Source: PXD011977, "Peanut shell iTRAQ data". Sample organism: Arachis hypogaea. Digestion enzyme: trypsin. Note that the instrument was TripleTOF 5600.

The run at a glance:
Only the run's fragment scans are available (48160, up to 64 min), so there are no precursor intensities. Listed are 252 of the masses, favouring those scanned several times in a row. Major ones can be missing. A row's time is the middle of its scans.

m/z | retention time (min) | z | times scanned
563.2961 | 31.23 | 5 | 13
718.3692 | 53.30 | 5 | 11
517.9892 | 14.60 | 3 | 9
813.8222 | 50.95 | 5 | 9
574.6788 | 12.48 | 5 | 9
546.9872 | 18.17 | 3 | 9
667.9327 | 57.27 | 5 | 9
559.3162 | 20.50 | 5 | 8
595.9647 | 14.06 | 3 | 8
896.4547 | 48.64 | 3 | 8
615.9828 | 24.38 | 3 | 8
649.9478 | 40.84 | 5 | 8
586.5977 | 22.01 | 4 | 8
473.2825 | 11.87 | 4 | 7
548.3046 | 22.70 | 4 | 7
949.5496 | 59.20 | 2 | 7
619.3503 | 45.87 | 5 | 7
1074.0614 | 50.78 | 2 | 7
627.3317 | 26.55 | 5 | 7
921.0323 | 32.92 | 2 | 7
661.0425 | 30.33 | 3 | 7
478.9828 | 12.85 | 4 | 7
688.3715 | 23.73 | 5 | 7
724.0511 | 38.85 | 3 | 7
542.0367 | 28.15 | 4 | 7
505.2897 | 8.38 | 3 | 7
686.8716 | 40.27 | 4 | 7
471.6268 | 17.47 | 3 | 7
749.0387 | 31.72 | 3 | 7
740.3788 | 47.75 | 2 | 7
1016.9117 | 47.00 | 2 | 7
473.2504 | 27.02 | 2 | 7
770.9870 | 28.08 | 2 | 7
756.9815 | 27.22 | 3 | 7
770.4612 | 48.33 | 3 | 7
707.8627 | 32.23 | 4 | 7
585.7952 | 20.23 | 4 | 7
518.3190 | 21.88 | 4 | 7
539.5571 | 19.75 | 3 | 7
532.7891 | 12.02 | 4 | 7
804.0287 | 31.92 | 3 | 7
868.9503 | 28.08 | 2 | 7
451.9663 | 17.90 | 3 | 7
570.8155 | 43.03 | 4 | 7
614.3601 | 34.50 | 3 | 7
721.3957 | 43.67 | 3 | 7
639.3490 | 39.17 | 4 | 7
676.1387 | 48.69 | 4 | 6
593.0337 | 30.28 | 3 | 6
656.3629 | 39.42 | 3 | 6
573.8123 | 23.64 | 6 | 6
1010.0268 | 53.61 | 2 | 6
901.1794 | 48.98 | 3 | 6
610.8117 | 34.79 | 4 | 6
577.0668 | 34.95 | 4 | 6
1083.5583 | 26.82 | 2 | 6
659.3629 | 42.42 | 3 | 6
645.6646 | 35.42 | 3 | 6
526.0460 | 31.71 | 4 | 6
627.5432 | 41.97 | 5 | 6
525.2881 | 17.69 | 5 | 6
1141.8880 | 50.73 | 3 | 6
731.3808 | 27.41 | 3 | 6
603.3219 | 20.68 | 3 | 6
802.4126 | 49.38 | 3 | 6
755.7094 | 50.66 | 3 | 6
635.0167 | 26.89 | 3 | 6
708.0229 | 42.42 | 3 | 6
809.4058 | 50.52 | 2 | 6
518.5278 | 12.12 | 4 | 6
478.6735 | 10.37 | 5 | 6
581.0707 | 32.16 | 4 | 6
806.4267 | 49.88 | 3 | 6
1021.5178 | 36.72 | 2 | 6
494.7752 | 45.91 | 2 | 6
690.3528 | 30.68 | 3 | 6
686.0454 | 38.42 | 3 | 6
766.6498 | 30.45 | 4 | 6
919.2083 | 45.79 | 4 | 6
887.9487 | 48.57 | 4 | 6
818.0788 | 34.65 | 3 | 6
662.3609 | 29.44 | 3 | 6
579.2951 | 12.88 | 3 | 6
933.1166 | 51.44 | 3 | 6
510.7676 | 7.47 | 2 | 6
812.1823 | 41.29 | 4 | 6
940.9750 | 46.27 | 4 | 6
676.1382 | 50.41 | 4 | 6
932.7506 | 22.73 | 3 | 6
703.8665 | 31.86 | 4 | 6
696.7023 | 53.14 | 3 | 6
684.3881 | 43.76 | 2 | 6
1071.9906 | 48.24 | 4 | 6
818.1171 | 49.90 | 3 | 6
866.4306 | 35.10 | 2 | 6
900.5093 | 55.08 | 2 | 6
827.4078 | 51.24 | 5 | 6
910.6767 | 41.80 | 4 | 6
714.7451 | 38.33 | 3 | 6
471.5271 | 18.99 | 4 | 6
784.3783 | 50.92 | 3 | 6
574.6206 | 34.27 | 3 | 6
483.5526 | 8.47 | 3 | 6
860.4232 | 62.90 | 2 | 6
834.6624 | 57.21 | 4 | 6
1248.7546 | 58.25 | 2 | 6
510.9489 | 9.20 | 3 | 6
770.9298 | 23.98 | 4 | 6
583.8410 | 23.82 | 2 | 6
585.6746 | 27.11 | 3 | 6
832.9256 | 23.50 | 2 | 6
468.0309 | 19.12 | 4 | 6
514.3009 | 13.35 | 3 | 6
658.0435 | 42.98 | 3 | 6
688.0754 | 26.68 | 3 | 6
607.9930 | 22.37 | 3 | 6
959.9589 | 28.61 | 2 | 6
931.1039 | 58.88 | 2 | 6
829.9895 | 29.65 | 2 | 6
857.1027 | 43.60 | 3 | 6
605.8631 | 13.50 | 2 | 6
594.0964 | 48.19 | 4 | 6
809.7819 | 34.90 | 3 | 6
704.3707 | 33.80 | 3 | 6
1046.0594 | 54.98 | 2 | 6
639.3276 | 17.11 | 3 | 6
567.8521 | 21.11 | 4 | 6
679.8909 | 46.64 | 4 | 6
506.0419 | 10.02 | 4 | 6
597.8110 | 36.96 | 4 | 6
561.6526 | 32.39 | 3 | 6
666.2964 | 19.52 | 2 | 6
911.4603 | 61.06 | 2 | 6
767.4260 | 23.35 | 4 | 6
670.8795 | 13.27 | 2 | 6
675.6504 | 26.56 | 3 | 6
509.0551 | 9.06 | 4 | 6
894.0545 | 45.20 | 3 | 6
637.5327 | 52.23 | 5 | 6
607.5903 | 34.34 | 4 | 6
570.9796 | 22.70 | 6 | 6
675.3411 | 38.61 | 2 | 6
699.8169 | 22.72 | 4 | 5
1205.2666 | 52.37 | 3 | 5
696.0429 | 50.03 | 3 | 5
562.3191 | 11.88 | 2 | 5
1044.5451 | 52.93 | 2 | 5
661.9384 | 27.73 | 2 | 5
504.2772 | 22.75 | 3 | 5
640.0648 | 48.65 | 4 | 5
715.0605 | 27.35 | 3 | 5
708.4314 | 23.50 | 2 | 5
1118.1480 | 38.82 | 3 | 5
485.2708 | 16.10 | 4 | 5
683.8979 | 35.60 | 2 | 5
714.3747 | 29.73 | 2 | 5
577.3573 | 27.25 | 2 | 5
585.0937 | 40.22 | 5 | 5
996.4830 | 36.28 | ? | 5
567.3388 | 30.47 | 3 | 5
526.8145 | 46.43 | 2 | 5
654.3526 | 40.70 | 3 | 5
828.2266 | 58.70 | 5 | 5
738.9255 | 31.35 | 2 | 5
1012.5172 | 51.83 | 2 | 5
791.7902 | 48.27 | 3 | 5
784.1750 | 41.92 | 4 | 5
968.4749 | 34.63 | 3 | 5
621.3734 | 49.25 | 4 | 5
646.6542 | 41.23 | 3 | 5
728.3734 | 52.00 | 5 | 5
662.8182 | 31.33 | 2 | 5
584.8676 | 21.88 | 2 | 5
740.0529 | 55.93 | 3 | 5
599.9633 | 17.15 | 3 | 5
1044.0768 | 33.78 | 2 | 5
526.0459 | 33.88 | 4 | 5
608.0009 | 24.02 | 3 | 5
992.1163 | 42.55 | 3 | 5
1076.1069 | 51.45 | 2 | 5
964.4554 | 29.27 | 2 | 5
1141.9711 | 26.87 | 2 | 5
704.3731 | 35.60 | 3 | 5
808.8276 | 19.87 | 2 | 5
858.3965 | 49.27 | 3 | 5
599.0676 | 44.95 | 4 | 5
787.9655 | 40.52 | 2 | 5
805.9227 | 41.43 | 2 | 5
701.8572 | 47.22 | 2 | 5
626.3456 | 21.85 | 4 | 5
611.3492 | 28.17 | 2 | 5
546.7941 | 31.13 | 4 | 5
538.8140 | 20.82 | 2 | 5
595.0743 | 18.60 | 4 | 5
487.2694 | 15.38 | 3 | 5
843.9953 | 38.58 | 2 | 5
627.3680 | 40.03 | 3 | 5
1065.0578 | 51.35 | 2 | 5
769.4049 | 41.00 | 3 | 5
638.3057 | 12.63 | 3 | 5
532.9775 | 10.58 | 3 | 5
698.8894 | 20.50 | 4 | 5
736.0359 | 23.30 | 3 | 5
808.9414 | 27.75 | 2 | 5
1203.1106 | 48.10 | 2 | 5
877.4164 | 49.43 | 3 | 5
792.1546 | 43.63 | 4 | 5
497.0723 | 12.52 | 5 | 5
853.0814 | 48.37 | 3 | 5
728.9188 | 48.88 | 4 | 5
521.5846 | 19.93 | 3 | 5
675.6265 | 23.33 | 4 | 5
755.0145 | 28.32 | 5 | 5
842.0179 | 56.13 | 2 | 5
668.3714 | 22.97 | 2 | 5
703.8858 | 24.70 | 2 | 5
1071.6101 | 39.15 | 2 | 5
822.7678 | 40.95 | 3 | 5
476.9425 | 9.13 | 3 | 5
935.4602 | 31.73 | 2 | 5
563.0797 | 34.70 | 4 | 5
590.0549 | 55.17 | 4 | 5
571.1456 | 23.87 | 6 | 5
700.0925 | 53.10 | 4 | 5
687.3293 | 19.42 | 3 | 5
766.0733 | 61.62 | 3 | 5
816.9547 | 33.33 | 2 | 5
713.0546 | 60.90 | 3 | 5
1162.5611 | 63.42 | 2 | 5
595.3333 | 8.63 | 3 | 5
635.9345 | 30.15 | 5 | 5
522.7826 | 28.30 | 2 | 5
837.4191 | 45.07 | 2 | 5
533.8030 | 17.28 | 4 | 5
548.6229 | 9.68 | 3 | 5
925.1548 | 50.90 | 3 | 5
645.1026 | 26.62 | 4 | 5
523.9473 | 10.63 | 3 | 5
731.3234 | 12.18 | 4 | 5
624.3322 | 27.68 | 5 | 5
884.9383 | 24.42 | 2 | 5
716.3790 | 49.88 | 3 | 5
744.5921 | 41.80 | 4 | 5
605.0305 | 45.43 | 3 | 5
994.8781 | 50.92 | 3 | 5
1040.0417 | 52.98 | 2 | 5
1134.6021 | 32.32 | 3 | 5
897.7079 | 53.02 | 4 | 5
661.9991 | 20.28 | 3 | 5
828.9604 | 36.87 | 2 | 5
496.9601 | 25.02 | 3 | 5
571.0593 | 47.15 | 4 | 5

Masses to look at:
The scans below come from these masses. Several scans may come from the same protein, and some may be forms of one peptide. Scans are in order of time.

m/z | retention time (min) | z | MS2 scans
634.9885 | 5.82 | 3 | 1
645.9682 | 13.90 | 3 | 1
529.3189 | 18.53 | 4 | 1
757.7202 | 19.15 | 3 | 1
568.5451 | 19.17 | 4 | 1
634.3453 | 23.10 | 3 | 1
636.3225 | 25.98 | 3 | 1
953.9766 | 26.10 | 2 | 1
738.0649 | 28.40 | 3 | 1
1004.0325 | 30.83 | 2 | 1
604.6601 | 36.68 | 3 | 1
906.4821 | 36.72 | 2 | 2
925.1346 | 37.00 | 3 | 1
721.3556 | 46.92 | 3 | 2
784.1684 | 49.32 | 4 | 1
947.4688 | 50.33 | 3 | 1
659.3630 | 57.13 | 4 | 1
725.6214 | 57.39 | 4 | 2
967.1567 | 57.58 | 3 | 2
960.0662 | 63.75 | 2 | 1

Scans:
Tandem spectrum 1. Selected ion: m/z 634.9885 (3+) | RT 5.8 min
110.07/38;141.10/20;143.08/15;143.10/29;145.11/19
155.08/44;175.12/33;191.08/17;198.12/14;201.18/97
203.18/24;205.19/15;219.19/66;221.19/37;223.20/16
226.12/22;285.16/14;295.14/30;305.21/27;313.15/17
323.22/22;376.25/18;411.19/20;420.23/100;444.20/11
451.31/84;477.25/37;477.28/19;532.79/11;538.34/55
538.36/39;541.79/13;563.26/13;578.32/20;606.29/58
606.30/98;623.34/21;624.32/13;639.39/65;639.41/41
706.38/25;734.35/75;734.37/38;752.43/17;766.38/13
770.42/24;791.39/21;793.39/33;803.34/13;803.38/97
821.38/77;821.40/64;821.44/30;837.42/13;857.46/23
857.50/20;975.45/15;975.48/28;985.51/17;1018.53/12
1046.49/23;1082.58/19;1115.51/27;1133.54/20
Matched peaks: y1 +K(+304.21) (451.31), y2 +S (538.36), y3 +T (639.39), y5 +SM (857.46), y7 +GA (985.51), y8 +P (1082.58), y8 2+ (541.79), b1 +(+304.21)-D (420.23), b2 +G (477.25), b3 +E (606.30), b4 +Q (734.37), b5 +S (821.40), b7 +PG (975.48), b8 +A (1046.49), b9 +S (1133.54), y4-H2O (752.43), y8-H2O 2+ (532.79), b5-H2O (803.38), b9-H2O (1115.51), internal PGA (226.12), internal QSP-H2O (295.14), internal QSP (313.15), cleaved tag (305.21)
Assignment: (+304.21)-DGEQSPGASMTSK(+304.21)
How sure: high
From: 2-isopropylmalate synthase (Ahy_A09g041734, A0A445BDM9)

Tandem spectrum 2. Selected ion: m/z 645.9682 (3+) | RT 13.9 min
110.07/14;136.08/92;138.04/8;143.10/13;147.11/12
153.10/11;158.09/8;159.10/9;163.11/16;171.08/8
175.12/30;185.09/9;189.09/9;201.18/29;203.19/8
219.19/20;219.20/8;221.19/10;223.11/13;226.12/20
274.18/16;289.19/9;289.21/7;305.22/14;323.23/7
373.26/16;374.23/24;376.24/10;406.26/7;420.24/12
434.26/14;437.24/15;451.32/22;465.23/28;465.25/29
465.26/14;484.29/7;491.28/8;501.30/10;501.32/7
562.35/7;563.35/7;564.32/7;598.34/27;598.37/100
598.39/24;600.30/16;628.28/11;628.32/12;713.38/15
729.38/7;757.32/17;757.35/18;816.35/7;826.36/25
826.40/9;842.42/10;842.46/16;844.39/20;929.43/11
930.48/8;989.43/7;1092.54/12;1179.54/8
Matched peaks: y1 +R (175.12), y2 +V (274.18), y3 +V (373.26), y4 +Q (501.32), y5 +P (598.37), y6 +D (713.38), y7 +E (842.46), y9 +YS (1092.54), b1 +(+304.21)-C(+57.02) (465.25), b2 +Y (628.32), b3 +E (757.35), b4 +S (844.39), y1-NH3 (158.09), y4-NH3 (484.29), b4-H2O (826.36), b5-H2O (989.43), a1 (437.24), a2 (600.30), internal PQ (226.12), Imm-Y (136.08), cleaved tag (305.22)
Assignment: (+304.21)-C(+57.02)YESYSEDPQVVR
How sure: high
From: beta-glucosidase (Ahy_B07g088346, A0A444YE88)

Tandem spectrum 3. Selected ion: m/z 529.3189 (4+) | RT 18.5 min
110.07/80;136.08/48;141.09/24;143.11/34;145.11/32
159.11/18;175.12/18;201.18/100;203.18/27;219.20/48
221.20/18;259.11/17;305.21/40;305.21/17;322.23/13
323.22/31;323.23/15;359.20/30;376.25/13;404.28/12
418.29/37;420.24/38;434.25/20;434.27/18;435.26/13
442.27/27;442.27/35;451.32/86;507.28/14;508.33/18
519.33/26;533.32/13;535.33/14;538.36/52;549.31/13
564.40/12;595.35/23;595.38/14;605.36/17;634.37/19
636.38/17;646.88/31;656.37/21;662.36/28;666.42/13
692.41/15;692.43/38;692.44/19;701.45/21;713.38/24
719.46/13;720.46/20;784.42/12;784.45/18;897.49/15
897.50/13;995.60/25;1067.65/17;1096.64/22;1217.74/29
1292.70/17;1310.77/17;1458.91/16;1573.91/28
Matched peaks: y1 +K(+304.21) (451.32), y2 +S (538.36), y8 (1217.74), y10 2+ +AL (701.45), y11 +G (1458.91), y12 +D (1573.91), b1 +(+304.21)-H (442.27), b3 +VD (656.37), b4 +G (713.38), b5 +A (784.42), b6 +L (897.50), y10-H2O 2+ (692.44), Imm-H (110.07), cleaved tag (305.21)
Assignment: (+304.21)-HVDGALLALREPSK(+304.21)
How sure: fairly high
From: RRM domain-containing protein (Ahy_A03g014797, A0A445DYM4)

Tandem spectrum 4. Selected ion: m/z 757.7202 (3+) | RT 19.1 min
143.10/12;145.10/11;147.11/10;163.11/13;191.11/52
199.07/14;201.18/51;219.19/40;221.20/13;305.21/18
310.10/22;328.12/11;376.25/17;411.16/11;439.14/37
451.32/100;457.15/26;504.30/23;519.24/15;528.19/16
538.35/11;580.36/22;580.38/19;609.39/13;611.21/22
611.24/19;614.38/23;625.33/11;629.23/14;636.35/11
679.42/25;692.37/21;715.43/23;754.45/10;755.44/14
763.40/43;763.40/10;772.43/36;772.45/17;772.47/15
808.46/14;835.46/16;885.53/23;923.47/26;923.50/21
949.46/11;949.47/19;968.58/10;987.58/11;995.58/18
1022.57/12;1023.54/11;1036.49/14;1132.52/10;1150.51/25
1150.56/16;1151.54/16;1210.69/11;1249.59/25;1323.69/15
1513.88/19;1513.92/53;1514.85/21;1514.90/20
Matched peaks: y1 +K(+304.21) (451.32), y2 +E (580.36), y3 +V (679.42), y4 +E (808.46), y5 +D (923.50), y6 +V (1022.57), b1 +(+304.21)-A (376.25), b2 +Q (504.30), b4 +MG (692.37), b5 +A (763.40), b7 +AD (949.47), b8 +S (1036.49), b9 +N (1150.56), b10 +V (1249.59), b9-H2O (1132.52), cleaved tag (305.21)
Assignment: (+304.21)-AQMGAADSNVVDEVEK(+304.21)
How sure: high
From: RNA helicase (Ahy_A08g037459, A0A445BQY8)

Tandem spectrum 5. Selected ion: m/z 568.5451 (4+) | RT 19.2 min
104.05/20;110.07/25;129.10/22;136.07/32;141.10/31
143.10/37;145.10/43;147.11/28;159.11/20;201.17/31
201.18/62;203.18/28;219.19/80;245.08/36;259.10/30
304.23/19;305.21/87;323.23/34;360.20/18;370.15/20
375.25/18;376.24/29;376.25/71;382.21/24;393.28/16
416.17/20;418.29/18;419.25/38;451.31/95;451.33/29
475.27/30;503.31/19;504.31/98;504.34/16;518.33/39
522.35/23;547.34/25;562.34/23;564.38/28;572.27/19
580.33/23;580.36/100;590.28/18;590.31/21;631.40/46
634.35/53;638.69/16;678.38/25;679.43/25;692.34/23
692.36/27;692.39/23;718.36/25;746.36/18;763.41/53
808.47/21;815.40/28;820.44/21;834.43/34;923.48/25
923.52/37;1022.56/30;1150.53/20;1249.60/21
The same neutral mass as scan 4, in a different charge state and at about the same time. Shared peaks include scan 4's b5, b10, y1, y2, y3, y4, y5 and y6.
Matched peaks: y1 +K(+304.21) (451.31), y2 +E (580.36), y3 +V (679.43), y4 +E (808.47), y5 +D (923.52), y6 +V (1022.56), b1 +(+304.21)-A (376.25), b2 +Q (504.31), b4 +MG (692.36), b5 +A (763.41), b6 +A (834.43), b9 +DSN (1150.53), b10 +V (1249.60), y11-NH3 2+ (746.36), Imm-M (104.05)
Assignment: (+304.21)-AQMGAADSNVVDEVEK(+304.21)
How sure: high
From: RNA helicase (Ahy_A08g037459, A0A445BQY8)

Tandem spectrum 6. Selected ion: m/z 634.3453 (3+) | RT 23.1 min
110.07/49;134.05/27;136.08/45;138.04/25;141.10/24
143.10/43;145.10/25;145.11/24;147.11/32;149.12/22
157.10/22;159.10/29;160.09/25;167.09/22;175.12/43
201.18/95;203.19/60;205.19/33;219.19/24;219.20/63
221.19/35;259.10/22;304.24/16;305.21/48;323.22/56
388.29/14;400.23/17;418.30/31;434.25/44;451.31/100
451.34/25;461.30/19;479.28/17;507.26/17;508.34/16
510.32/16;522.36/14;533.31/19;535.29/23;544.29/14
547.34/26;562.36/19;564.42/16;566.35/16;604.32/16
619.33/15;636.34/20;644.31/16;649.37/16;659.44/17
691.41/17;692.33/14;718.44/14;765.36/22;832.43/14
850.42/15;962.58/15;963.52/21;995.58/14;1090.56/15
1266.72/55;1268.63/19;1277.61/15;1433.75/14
Matched peaks: none made
Assignment: no peptide assigned

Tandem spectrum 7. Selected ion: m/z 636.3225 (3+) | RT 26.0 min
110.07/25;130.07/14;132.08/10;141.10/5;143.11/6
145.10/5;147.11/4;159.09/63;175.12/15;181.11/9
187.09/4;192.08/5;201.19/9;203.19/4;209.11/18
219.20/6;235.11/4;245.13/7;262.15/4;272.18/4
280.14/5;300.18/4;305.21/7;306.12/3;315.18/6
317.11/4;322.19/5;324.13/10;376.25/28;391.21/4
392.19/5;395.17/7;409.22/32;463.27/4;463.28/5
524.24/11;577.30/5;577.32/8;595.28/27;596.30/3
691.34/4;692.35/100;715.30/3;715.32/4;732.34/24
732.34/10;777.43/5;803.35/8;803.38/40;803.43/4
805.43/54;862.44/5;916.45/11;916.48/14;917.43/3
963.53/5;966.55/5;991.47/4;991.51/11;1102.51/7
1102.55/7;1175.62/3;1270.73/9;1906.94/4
Matched peaks: y1 +R (175.12), y2 +S (262.15), y3 +F (409.22), y4 +D (524.24), y5 +A (595.28), y6 +H (732.34), y7 +A (803.38), y8 +L (916.45), y9 +W (1102.55), b1 +(+304.21)-A (376.25), b2 +S (463.28), b3 +N (577.32), b4 +D (692.35), b5 +L (805.43), b6 +W (991.51), b8 +LA (1175.62), y2-NH3 (245.13), y3-H2O (391.21), y3-NH3 (392.19), y6-NH3 (715.32), internal FS (235.11), internal AHA (280.14), internal SND (317.11), internal LAH (322.19), internal HAD (324.13), internal AHAD (395.17), Imm-H (110.07), Imm-W (159.09)
Assignment: (+304.21)-ASNDLWLAHADFSR
How sure: high
From: Alpha/beta hydrolase fold-3 domain-containing protein (Ahy_B09g100189, A0A444XW04)

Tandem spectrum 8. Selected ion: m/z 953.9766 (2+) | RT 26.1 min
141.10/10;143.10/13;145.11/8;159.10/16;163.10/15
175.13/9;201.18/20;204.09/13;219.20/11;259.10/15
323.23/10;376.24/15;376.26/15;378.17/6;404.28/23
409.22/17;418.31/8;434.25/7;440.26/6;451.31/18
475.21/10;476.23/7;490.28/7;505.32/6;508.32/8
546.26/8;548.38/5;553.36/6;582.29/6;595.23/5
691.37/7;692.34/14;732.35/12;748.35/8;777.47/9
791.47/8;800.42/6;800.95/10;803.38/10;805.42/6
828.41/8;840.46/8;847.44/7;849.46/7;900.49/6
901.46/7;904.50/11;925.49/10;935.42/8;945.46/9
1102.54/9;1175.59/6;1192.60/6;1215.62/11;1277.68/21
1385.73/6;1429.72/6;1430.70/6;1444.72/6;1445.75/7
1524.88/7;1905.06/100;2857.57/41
Same neutral mass as scan 7, in a different charge state and at about the same time. The peaks in common include scan 7's b1, b4, y3, y6, y7 and y9.
Matched peaks: y3 +FSR (409.22), y6 +HAD (732.35), y7 +A (803.38), y9 +WL (1102.54), y10 +L (1215.62), y12 +ND (1444.72), b1 +(+304.21)-A (376.24), b4 +SND (692.34), precursor-NH3 2+ (945.46)
Assignment: (+304.21)-ASNDLWLAHADFSR
How sure: fairly high
From: Alpha/beta hydrolase fold-3 domain-containing protein (Ahy_B09g100189, A0A444XW04)

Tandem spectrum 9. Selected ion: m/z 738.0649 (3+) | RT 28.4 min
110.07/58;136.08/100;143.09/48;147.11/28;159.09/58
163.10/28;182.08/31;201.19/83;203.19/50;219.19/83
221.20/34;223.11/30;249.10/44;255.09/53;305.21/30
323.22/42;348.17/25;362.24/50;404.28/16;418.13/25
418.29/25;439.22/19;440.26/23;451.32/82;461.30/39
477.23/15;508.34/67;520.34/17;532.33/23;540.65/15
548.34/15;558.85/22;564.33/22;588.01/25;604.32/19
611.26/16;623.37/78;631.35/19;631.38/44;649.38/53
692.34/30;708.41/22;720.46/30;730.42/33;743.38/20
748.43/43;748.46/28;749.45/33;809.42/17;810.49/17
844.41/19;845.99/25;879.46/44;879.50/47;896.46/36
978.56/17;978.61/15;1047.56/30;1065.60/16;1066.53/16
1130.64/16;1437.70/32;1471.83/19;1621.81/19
Matched peaks: y1 +K(+304.21) (451.32), y2 +G (508.34), y3 +N(+0.98) (623.37), y5 +SW (896.46), b1 +(+304.21)-G (362.24), b2 +V (461.30), b3 +S (548.34), b4 +T (649.38), b5 +V (748.46), b6 +M (879.50), b7 +V (978.56), b8 +S (1065.60), y5-NH3 (879.46), b4-H2O (631.38), a3 (520.34), Imm-Y (136.08), Imm-W (159.09), cleaved tag (305.21)
Assignment: (+304.21)-GVSTVMVSYSSWN(+0.98)GK(+304.21) via the M+1 peak
How sure: fairly high
From: beta-glucosidase (Ahy_B07g088346, A0A444YE88)

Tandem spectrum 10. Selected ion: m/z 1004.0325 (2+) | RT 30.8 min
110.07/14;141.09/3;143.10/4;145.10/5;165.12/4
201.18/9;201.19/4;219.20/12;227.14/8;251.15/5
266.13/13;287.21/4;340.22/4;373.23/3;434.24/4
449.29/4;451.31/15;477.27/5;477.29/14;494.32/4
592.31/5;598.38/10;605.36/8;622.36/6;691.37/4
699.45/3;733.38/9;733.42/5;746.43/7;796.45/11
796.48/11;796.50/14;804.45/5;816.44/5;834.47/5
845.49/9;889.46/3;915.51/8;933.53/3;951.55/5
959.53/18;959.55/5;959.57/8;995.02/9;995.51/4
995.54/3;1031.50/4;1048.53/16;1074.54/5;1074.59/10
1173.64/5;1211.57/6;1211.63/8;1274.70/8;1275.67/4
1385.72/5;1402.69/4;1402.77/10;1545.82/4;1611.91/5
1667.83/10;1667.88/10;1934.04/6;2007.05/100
Matched peaks: y1 +K(+304.21) (451.31), y2 +F (598.38), y4 +PT (796.48), y5 +Y (959.55), y6 +D (1074.59), y7 +V (1173.64), y8 +T (1274.70), y9 +Q (1402.77), y11 +HQ (1667.88), b2 +(+42.01)-AL (227.14), b3 +L (340.22), b4 +H (477.29), b8 (933.53), b9 +D (1048.53), b10 +Y (1211.63), y9-NH3 (1385.72), b7-H2O (816.44), b8-H2O (915.51), b9-NH3 (1031.50), a4 (449.29), precursor-NH3 2+ (995.54), Imm-H (110.07)
Assignment: (+42.01)-ALLHQQTVDYPTFK(+304.21)
How sure: high
From: GTP-binding nuclear protein (Ahy_A01g000421, A0A445EKA8)

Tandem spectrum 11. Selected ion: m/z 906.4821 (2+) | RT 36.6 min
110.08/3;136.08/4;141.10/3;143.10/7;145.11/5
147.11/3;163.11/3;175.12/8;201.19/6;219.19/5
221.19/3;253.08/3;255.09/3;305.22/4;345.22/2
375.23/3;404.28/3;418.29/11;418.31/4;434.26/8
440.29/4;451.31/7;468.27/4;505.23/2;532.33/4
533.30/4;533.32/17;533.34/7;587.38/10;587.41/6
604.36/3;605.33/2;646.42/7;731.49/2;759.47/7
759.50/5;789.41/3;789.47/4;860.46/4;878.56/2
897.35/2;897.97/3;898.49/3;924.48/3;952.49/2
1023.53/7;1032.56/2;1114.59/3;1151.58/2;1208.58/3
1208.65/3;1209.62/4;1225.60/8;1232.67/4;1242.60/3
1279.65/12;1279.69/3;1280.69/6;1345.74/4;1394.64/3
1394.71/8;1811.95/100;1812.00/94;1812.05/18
Matched peaks: y1 +R (175.12), y3 +SL (375.23), y5 +LV (587.38), y11 (1208.65), y12 +A (1279.65), y13 +D (1394.71), b2 +(+304.21)-ID (533.32), b3 +A (604.36), b6 +GQY (952.49), b7 +A (1023.53), b9 +SD (1225.60), b9-NH3 (1208.58), precursor-NH3 2+ (897.97), Imm-Y (136.08)
Assignment: (+304.21)-IDAGQYASDLVSLR
How sure: high
From: Heparanase-like protein (Ahy_A03g013414, A0A445DVD3)

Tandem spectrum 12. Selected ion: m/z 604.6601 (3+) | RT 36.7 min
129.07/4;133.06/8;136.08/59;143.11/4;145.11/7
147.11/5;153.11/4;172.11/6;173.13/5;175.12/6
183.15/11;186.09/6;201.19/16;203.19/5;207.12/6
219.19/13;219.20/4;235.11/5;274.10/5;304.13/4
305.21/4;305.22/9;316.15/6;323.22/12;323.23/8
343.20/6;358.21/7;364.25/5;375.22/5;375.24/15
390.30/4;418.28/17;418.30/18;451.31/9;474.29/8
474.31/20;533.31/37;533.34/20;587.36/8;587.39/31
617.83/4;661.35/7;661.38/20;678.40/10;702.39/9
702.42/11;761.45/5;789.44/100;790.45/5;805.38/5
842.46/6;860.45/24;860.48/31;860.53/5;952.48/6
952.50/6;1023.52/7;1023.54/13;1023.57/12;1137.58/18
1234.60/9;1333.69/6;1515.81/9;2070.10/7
The same neutral mass as scan 11, at another charge and at about the same time. The peaks in common include scan 11's b6, b7 and y1.
Matched peaks: y1 +R (175.12), y4 +VSL (474.31), y5 +L (587.39), y6 +D (702.42), y8 +AS (860.48), b1 +(+304.21)-I (418.30), b4 +DAG (661.38), b5 +Q (789.44), b6 +Y (952.50), b7 +A (1023.54), y3-NH3 (358.21), y6-NH3 2+ (343.20), y8-H2O (842.46), a1 (390.30), a5 (761.45), internal GQ (186.09), internal ASD (274.10), Imm-Y (136.08)
Assignment: (+304.21)-IDAGQYASDLVSLR
How sure: high
From: Heparanase-like protein (Ahy_A03g013414, A0A445DVD3)

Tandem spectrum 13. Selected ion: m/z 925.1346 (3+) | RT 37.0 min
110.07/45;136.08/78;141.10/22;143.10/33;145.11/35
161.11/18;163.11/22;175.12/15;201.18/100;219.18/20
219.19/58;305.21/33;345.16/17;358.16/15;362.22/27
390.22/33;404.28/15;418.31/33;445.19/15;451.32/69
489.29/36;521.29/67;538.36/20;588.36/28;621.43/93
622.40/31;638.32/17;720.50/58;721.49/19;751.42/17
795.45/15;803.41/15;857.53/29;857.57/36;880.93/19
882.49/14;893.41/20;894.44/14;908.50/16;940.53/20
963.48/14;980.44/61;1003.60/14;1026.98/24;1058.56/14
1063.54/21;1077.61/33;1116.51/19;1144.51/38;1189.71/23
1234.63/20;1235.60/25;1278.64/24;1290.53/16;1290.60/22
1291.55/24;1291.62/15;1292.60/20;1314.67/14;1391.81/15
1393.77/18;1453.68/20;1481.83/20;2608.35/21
Matched peaks: y1 +K(+304.21) (451.32), y3 +GL (621.43), y4 +V (720.50), y7 +GYH (1077.61), y10 +YQL (1481.83), b2 +(+304.21)-TD (521.29), b5 +QED (893.41), b6 +S (980.44), b8 +YF (1290.60), y6-NH3 (1003.60), Imm-H (110.07), Imm-Y (136.08)
Assignment: (+304.21)-TDQEDSYFYQLGYHVGLK(+304.21) via the M+2 peak
How sure: fairly high
From: Transmembrane 9 superfamily member (Ahy_B10g104621, A0A444X5Y2)

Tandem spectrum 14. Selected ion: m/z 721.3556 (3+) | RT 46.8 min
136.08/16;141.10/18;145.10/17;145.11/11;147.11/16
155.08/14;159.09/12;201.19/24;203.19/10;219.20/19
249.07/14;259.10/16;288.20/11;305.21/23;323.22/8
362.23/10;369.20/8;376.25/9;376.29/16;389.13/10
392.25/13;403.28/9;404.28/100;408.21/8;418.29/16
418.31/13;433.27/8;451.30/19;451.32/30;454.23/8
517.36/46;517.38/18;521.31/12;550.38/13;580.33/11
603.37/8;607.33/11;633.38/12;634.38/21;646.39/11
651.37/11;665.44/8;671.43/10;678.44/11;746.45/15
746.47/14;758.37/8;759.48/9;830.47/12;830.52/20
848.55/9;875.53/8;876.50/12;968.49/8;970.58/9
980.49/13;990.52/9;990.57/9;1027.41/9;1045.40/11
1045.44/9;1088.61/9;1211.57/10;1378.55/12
Matched peaks: y2 +DD (249.07), y9 (1045.44), y12 +GEF (1378.55), b1 +(+304.21)-V (404.28), b2 +I (517.36), b4 +PG (671.43), b7 +LGE (970.58), y4-H2O (389.13), y9-H2O (1027.41), a1 (376.29), internal PGLGE (454.23), Imm-Y (136.08), cleaved tag (305.21)
Assignment: (+304.21)-VIPGLGEFGDRYFGTDD
How sure: fairly high
From: Uridine kinase (Ahy_B06g084787, A0A444YSR8)

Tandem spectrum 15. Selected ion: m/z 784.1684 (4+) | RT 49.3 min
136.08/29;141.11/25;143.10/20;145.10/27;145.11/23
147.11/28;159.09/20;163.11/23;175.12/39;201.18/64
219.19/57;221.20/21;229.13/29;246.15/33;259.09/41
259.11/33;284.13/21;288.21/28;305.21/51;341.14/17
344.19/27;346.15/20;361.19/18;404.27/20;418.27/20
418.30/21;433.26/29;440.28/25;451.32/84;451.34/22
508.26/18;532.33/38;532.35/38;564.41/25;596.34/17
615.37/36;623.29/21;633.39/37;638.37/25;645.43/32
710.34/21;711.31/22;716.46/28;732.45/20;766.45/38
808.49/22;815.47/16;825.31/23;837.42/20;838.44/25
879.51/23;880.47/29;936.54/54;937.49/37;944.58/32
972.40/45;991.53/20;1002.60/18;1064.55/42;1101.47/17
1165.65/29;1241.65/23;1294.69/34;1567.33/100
Matched peaks: y6 (837.42), y8 +QV (1064.55), b6 (1002.60), b7 +Y (1165.65), b8 +E (1294.69), b16 3+ (838.44), precursor 2+ (1567.33), Imm-Y (136.08), Imm-W (159.09), cleaved tag (305.21)
Assignment: (+304.21)-RLEELGYELK(+304.21)DDQVESLFWR
How sure: fairly high
From: 2-isopropylmalate synthase (Ahy_A09g041734, A0A445BDM9)

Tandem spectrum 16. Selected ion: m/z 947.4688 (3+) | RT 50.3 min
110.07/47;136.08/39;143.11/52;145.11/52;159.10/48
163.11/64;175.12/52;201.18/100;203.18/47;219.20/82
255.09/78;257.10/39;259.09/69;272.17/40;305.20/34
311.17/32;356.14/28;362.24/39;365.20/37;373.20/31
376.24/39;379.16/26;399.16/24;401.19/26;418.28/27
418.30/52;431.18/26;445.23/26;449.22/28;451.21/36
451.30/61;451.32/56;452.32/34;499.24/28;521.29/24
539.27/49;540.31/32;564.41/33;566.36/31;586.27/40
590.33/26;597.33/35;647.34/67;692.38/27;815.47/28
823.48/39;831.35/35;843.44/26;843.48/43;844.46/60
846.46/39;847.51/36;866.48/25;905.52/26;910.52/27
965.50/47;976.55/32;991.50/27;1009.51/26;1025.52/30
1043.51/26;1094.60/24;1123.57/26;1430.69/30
Matched peaks: y1 +K(+304.21) (451.32), y2 +L (564.41), y5 +GSD (823.48), y6 +S (910.52), y7 +D (1025.52), y10 +FEE (1430.69), b1 +(+304.21)-G (362.24), b3 +PM (590.33), b4 +G (647.34), b6 +PV (843.48)
Assignment: (+304.21)-GPMGPVFSSFVFEEDSGSDLK(+304.21)
How sure: high
From: ACB domain-containing protein (Ahy_A06g030173, A0A445CVF4)

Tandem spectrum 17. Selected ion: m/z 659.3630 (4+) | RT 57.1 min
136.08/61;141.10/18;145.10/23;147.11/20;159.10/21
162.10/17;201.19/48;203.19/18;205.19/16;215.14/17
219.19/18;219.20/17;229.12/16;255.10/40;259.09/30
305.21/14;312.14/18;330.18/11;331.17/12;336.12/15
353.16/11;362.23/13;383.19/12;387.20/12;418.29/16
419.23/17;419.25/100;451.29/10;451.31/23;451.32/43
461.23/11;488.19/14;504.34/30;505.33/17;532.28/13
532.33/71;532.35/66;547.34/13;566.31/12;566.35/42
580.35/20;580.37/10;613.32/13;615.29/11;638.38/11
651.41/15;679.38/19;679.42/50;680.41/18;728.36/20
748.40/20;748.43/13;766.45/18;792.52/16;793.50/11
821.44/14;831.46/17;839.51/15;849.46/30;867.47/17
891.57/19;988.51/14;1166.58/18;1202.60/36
Matched peaks: y1 +K(+304.21) (451.32), y2 +D (566.35), y3 +L (679.42), y4 +I (792.52), y5 +V (891.57), b1 +(+304.21)-N (419.25), b2 +L (532.35), b4 +FS (766.45), b5 +T (867.47), b8 +YGD (1202.60), b4-H2O (748.43), b5-H2O (849.46), a2 (504.34), a3 (651.41), internal YGD (336.12), Imm-Y (136.08)
Assignment: (+304.21)-NLFSTYGDLEEAVVILDK(+304.21)
How sure: high
From: RRM domain-containing protein (Ahy_A03g014797, A0A445DYM4)

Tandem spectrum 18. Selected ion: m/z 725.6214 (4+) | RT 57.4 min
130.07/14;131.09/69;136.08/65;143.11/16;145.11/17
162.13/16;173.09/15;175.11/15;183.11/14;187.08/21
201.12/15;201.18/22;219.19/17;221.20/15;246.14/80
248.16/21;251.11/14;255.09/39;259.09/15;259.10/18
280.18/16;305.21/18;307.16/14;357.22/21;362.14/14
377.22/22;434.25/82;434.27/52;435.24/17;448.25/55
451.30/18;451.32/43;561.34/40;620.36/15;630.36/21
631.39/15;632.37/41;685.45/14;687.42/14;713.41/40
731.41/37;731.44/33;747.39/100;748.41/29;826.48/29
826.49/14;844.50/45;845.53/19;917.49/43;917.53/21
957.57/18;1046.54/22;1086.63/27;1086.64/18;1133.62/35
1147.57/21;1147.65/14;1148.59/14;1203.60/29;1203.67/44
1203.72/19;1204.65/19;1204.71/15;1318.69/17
Matched peaks: y3 +TTR (377.22), y4 +A (448.25), y5 +I (561.34), y6 +A (632.37), y7 +D (747.39), y9 +GI (917.49), y10 +E (1046.54), b1 +(+304.21)-E (434.25), b5 (844.50), b7 +LE (1086.64), b4-H2O (713.41), b5-H2O (826.49), Imm-Y (136.08), cleaved tag (305.21)
Assignment: (+304.21)-EPVTLLEYSMNAVTEGIDAIATTR via the M+1 peak
How sure: low
Other candidates: (+304.21)-EPVTLLEYSMN(+0.98)AVTEGIDAIATTR [very low]
The extra dalton could be deamidation or an isotope peak.
From: 2-isopropylmalate synthase (Ahy_A09g041734, A0A445BDM9)

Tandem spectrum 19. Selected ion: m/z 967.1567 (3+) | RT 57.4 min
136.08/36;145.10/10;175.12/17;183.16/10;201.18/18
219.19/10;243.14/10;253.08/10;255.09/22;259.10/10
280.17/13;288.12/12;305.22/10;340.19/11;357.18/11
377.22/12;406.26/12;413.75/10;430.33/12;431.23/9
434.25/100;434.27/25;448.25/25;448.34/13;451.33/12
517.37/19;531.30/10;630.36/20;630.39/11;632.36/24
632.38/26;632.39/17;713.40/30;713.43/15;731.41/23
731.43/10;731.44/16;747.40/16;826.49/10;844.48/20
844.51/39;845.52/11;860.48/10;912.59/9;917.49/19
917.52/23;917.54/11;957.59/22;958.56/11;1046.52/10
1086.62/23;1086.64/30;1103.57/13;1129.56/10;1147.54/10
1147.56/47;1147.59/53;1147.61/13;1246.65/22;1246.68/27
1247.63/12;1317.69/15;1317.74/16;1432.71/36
Matched peaks: y1 +R (175.12), y3 +TT (377.22), y4 +A (448.25), y6 +AI (632.38), y7 +D (747.40), y8 +I (860.48), y9 +G (917.49), y11 +TE (1147.59), y12 +V (1246.68), y13 +A (1317.69), y14 +N(+0.98) (1432.71), b1 +(+304.21)-E (434.25), b2 +P (531.30), b3 +V (630.39), b4 +T (731.43), b5 +L (844.51), b6 +L (957.59), b7 +E (1086.64), y4-NH3 (431.23), y11-H2O (1129.56), b4-H2O (713.40), b5-H2O (826.49), a1 (406.26), internal LE (243.14), Imm-Y (136.08)
Assignment: (+304.21)-EPVTLLEYSMN(+0.98)AVTEGIDAIATTR
How sure: medium
Other candidates: (+304.21)-EPVTLLEYSMNAVTEGIDAIATTR via the M+1 peak [very low]
The extra dalton could be deamidation or an isotope peak.
From: 2-isopropylmalate synthase (Ahy_A09g041734, A0A445BDM9)

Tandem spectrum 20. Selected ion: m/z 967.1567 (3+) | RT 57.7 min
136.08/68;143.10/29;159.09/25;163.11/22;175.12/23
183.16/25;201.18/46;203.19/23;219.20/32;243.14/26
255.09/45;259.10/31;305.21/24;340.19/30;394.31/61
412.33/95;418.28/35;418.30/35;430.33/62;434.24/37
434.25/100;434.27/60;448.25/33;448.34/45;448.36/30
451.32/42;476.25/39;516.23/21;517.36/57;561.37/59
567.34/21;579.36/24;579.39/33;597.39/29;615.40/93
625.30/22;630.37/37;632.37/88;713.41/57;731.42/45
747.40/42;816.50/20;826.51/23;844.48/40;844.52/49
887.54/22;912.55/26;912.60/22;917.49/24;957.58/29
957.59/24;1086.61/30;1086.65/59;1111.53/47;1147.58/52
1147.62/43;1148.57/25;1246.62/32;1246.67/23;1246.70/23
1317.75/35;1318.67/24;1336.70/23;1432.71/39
Matched peaks: y1 +R (175.12), y4 +ATT (448.25), y6 +AI (632.37), y7 +D (747.40), y9 +GI (917.49), y11 +TE (1147.58), y12 +V (1246.67), y14 +N(+0.98)A (1432.71), b1 +(+304.21)-E (434.25), b3 +PV (630.37), b4 +T (731.42), b5 +L (844.52), b6 +L (957.59), b7 +E (1086.65), b4-H2O (713.41), b5-H2O (826.51), cleaved tag (305.21)
Assignment: (+304.21)-EPVTLLEYSMN(+0.98)AVTEGIDAIATTR
How sure: medium
Other candidates: (+304.21)-EPVTLLEYSMNAVTEGIDAIATTR via the M+1 peak [very low]
The extra dalton could be deamidation or an isotope peak.
From: 2-isopropylmalate synthase (Ahy_A09g041734, A0A445BDM9)

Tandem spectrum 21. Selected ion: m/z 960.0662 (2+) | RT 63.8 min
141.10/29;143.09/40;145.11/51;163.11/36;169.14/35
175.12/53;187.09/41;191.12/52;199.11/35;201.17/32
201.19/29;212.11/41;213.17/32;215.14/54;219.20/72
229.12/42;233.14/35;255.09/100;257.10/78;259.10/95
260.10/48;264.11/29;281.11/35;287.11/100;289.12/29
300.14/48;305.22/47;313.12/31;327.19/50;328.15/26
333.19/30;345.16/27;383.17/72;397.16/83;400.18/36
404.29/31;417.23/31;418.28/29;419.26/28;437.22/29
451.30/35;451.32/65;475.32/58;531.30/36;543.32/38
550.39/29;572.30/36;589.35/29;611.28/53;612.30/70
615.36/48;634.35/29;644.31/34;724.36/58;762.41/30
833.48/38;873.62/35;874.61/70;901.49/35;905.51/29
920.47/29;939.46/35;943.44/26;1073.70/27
Matched peaks: none made
Assignment: unidentified

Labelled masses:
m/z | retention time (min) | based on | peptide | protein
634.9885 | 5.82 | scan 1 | (+304.21)-DGEQSPGASMTSK(+304.21) | 2-isopropylmalate synthase (A0A445BDM9)
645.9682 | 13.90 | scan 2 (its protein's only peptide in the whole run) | (+304.21)-C(+57.02)YESYSEDPQVVR | beta-glucosidase (A0A444YE88) (rests on one peptide)
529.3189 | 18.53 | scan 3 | (+304.21)-HVDGALLALREPSK(+304.21) | RRM domain-containing protein (A0A445DYM4)
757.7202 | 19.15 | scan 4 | (+304.21)-AQMGAADSNVVDEVEK(+304.21) | RNA helicase (A0A445BQY8)
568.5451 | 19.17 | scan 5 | (+304.21)-AQMGAADSNVVDEVEK(+304.21) | RNA helicase (A0A445BQY8)
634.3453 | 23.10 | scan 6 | unlabelled | -
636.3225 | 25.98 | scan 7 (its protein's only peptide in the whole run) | (+304.21)-ASNDLWLAHADFSR | Alpha/beta hydrolase fold-3 domain-containing protein (A0A444XW04) (rests on one peptide)
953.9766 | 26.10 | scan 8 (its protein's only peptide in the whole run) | (+304.21)-ASNDLWLAHADFSR | Alpha/beta hydrolase fold-3 domain-containing protein (A0A444XW04) (rests on one peptide)
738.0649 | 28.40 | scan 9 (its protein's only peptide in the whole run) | (+304.21)-GVSTVMVSYSSWN(+0.98)GK(+304.21) via the M+1 peak | beta-glucosidase (A0A444YE88) (rests on one peptide)
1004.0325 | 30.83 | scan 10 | (+42.01)-ALLHQQTVDYPTFK(+304.21) | GTP-binding nuclear protein (A0A445EKA8)
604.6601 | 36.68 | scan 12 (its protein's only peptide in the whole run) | (+304.21)-IDAGQYASDLVSLR | Heparanase-like protein (A0A445DVD3) (rests on one peptide)
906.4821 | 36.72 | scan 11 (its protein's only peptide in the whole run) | (+304.21)-IDAGQYASDLVSLR | Heparanase-like protein (A0A445DVD3) (rests on one peptide)
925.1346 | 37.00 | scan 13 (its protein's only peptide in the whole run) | (+304.21)-TDQEDSYFYQLGYHVGLK(+304.21) via the M+2 peak | Transmembrane 9 superfamily member (A0A444X5Y2) (rests on one peptide)
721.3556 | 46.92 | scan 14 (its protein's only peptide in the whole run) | (+304.21)-VIPGLGEFGDRYFGTDD | Uridine kinase (A0A444YSR8) (rests on one peptide)
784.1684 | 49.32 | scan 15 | (+304.21)-RLEELGYELK(+304.21)DDQVESLFWR | 2-isopropylmalate synthase (A0A445BDM9)
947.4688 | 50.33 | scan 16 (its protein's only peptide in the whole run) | (+304.21)-GPMGPVFSSFVFEEDSGSDLK(+304.21) | ACB domain-containing protein (A0A445CVF4) (rests on one peptide)
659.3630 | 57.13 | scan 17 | (+304.21)-NLFSTYGDLEEAVVILDK(+304.21) | RRM domain-containing protein (A0A445DYM4)
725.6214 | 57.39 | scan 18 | (+304.21)-EPVTLLEYSMNAVTEGIDAIATTR via the M+1 peak (uncertain) | 2-isopropylmalate synthase (A0A445BDM9)
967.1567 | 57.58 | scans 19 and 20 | (+304.21)-EPVTLLEYSMN(+0.98)AVTEGIDAIATTR (uncertain) | 2-isopropylmalate synthase (A0A445BDM9)
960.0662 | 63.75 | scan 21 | unlabelled | -

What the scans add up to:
- Scans 1, 15, 18, 19 and 20: 3 peptides of 2-isopropylmalate synthase (Ahy_A09g041734, A0A445BDM9). These scans cover residues 88-100, 427-446 and 546-569 of its 613 residues.
- Scans 2 and 9: 2 peptides of beta-glucosidase (Ahy_B07g088346, A0A444YE88). These scans cover residues 185-197 and 271-285 of its 630 residues.
- Scans 3 and 17: 2 peptides of RRM domain-containing protein (Ahy_A03g014797, A0A445DYM4). These scans cover residues 96-113 and 128-141 of its 464 residues.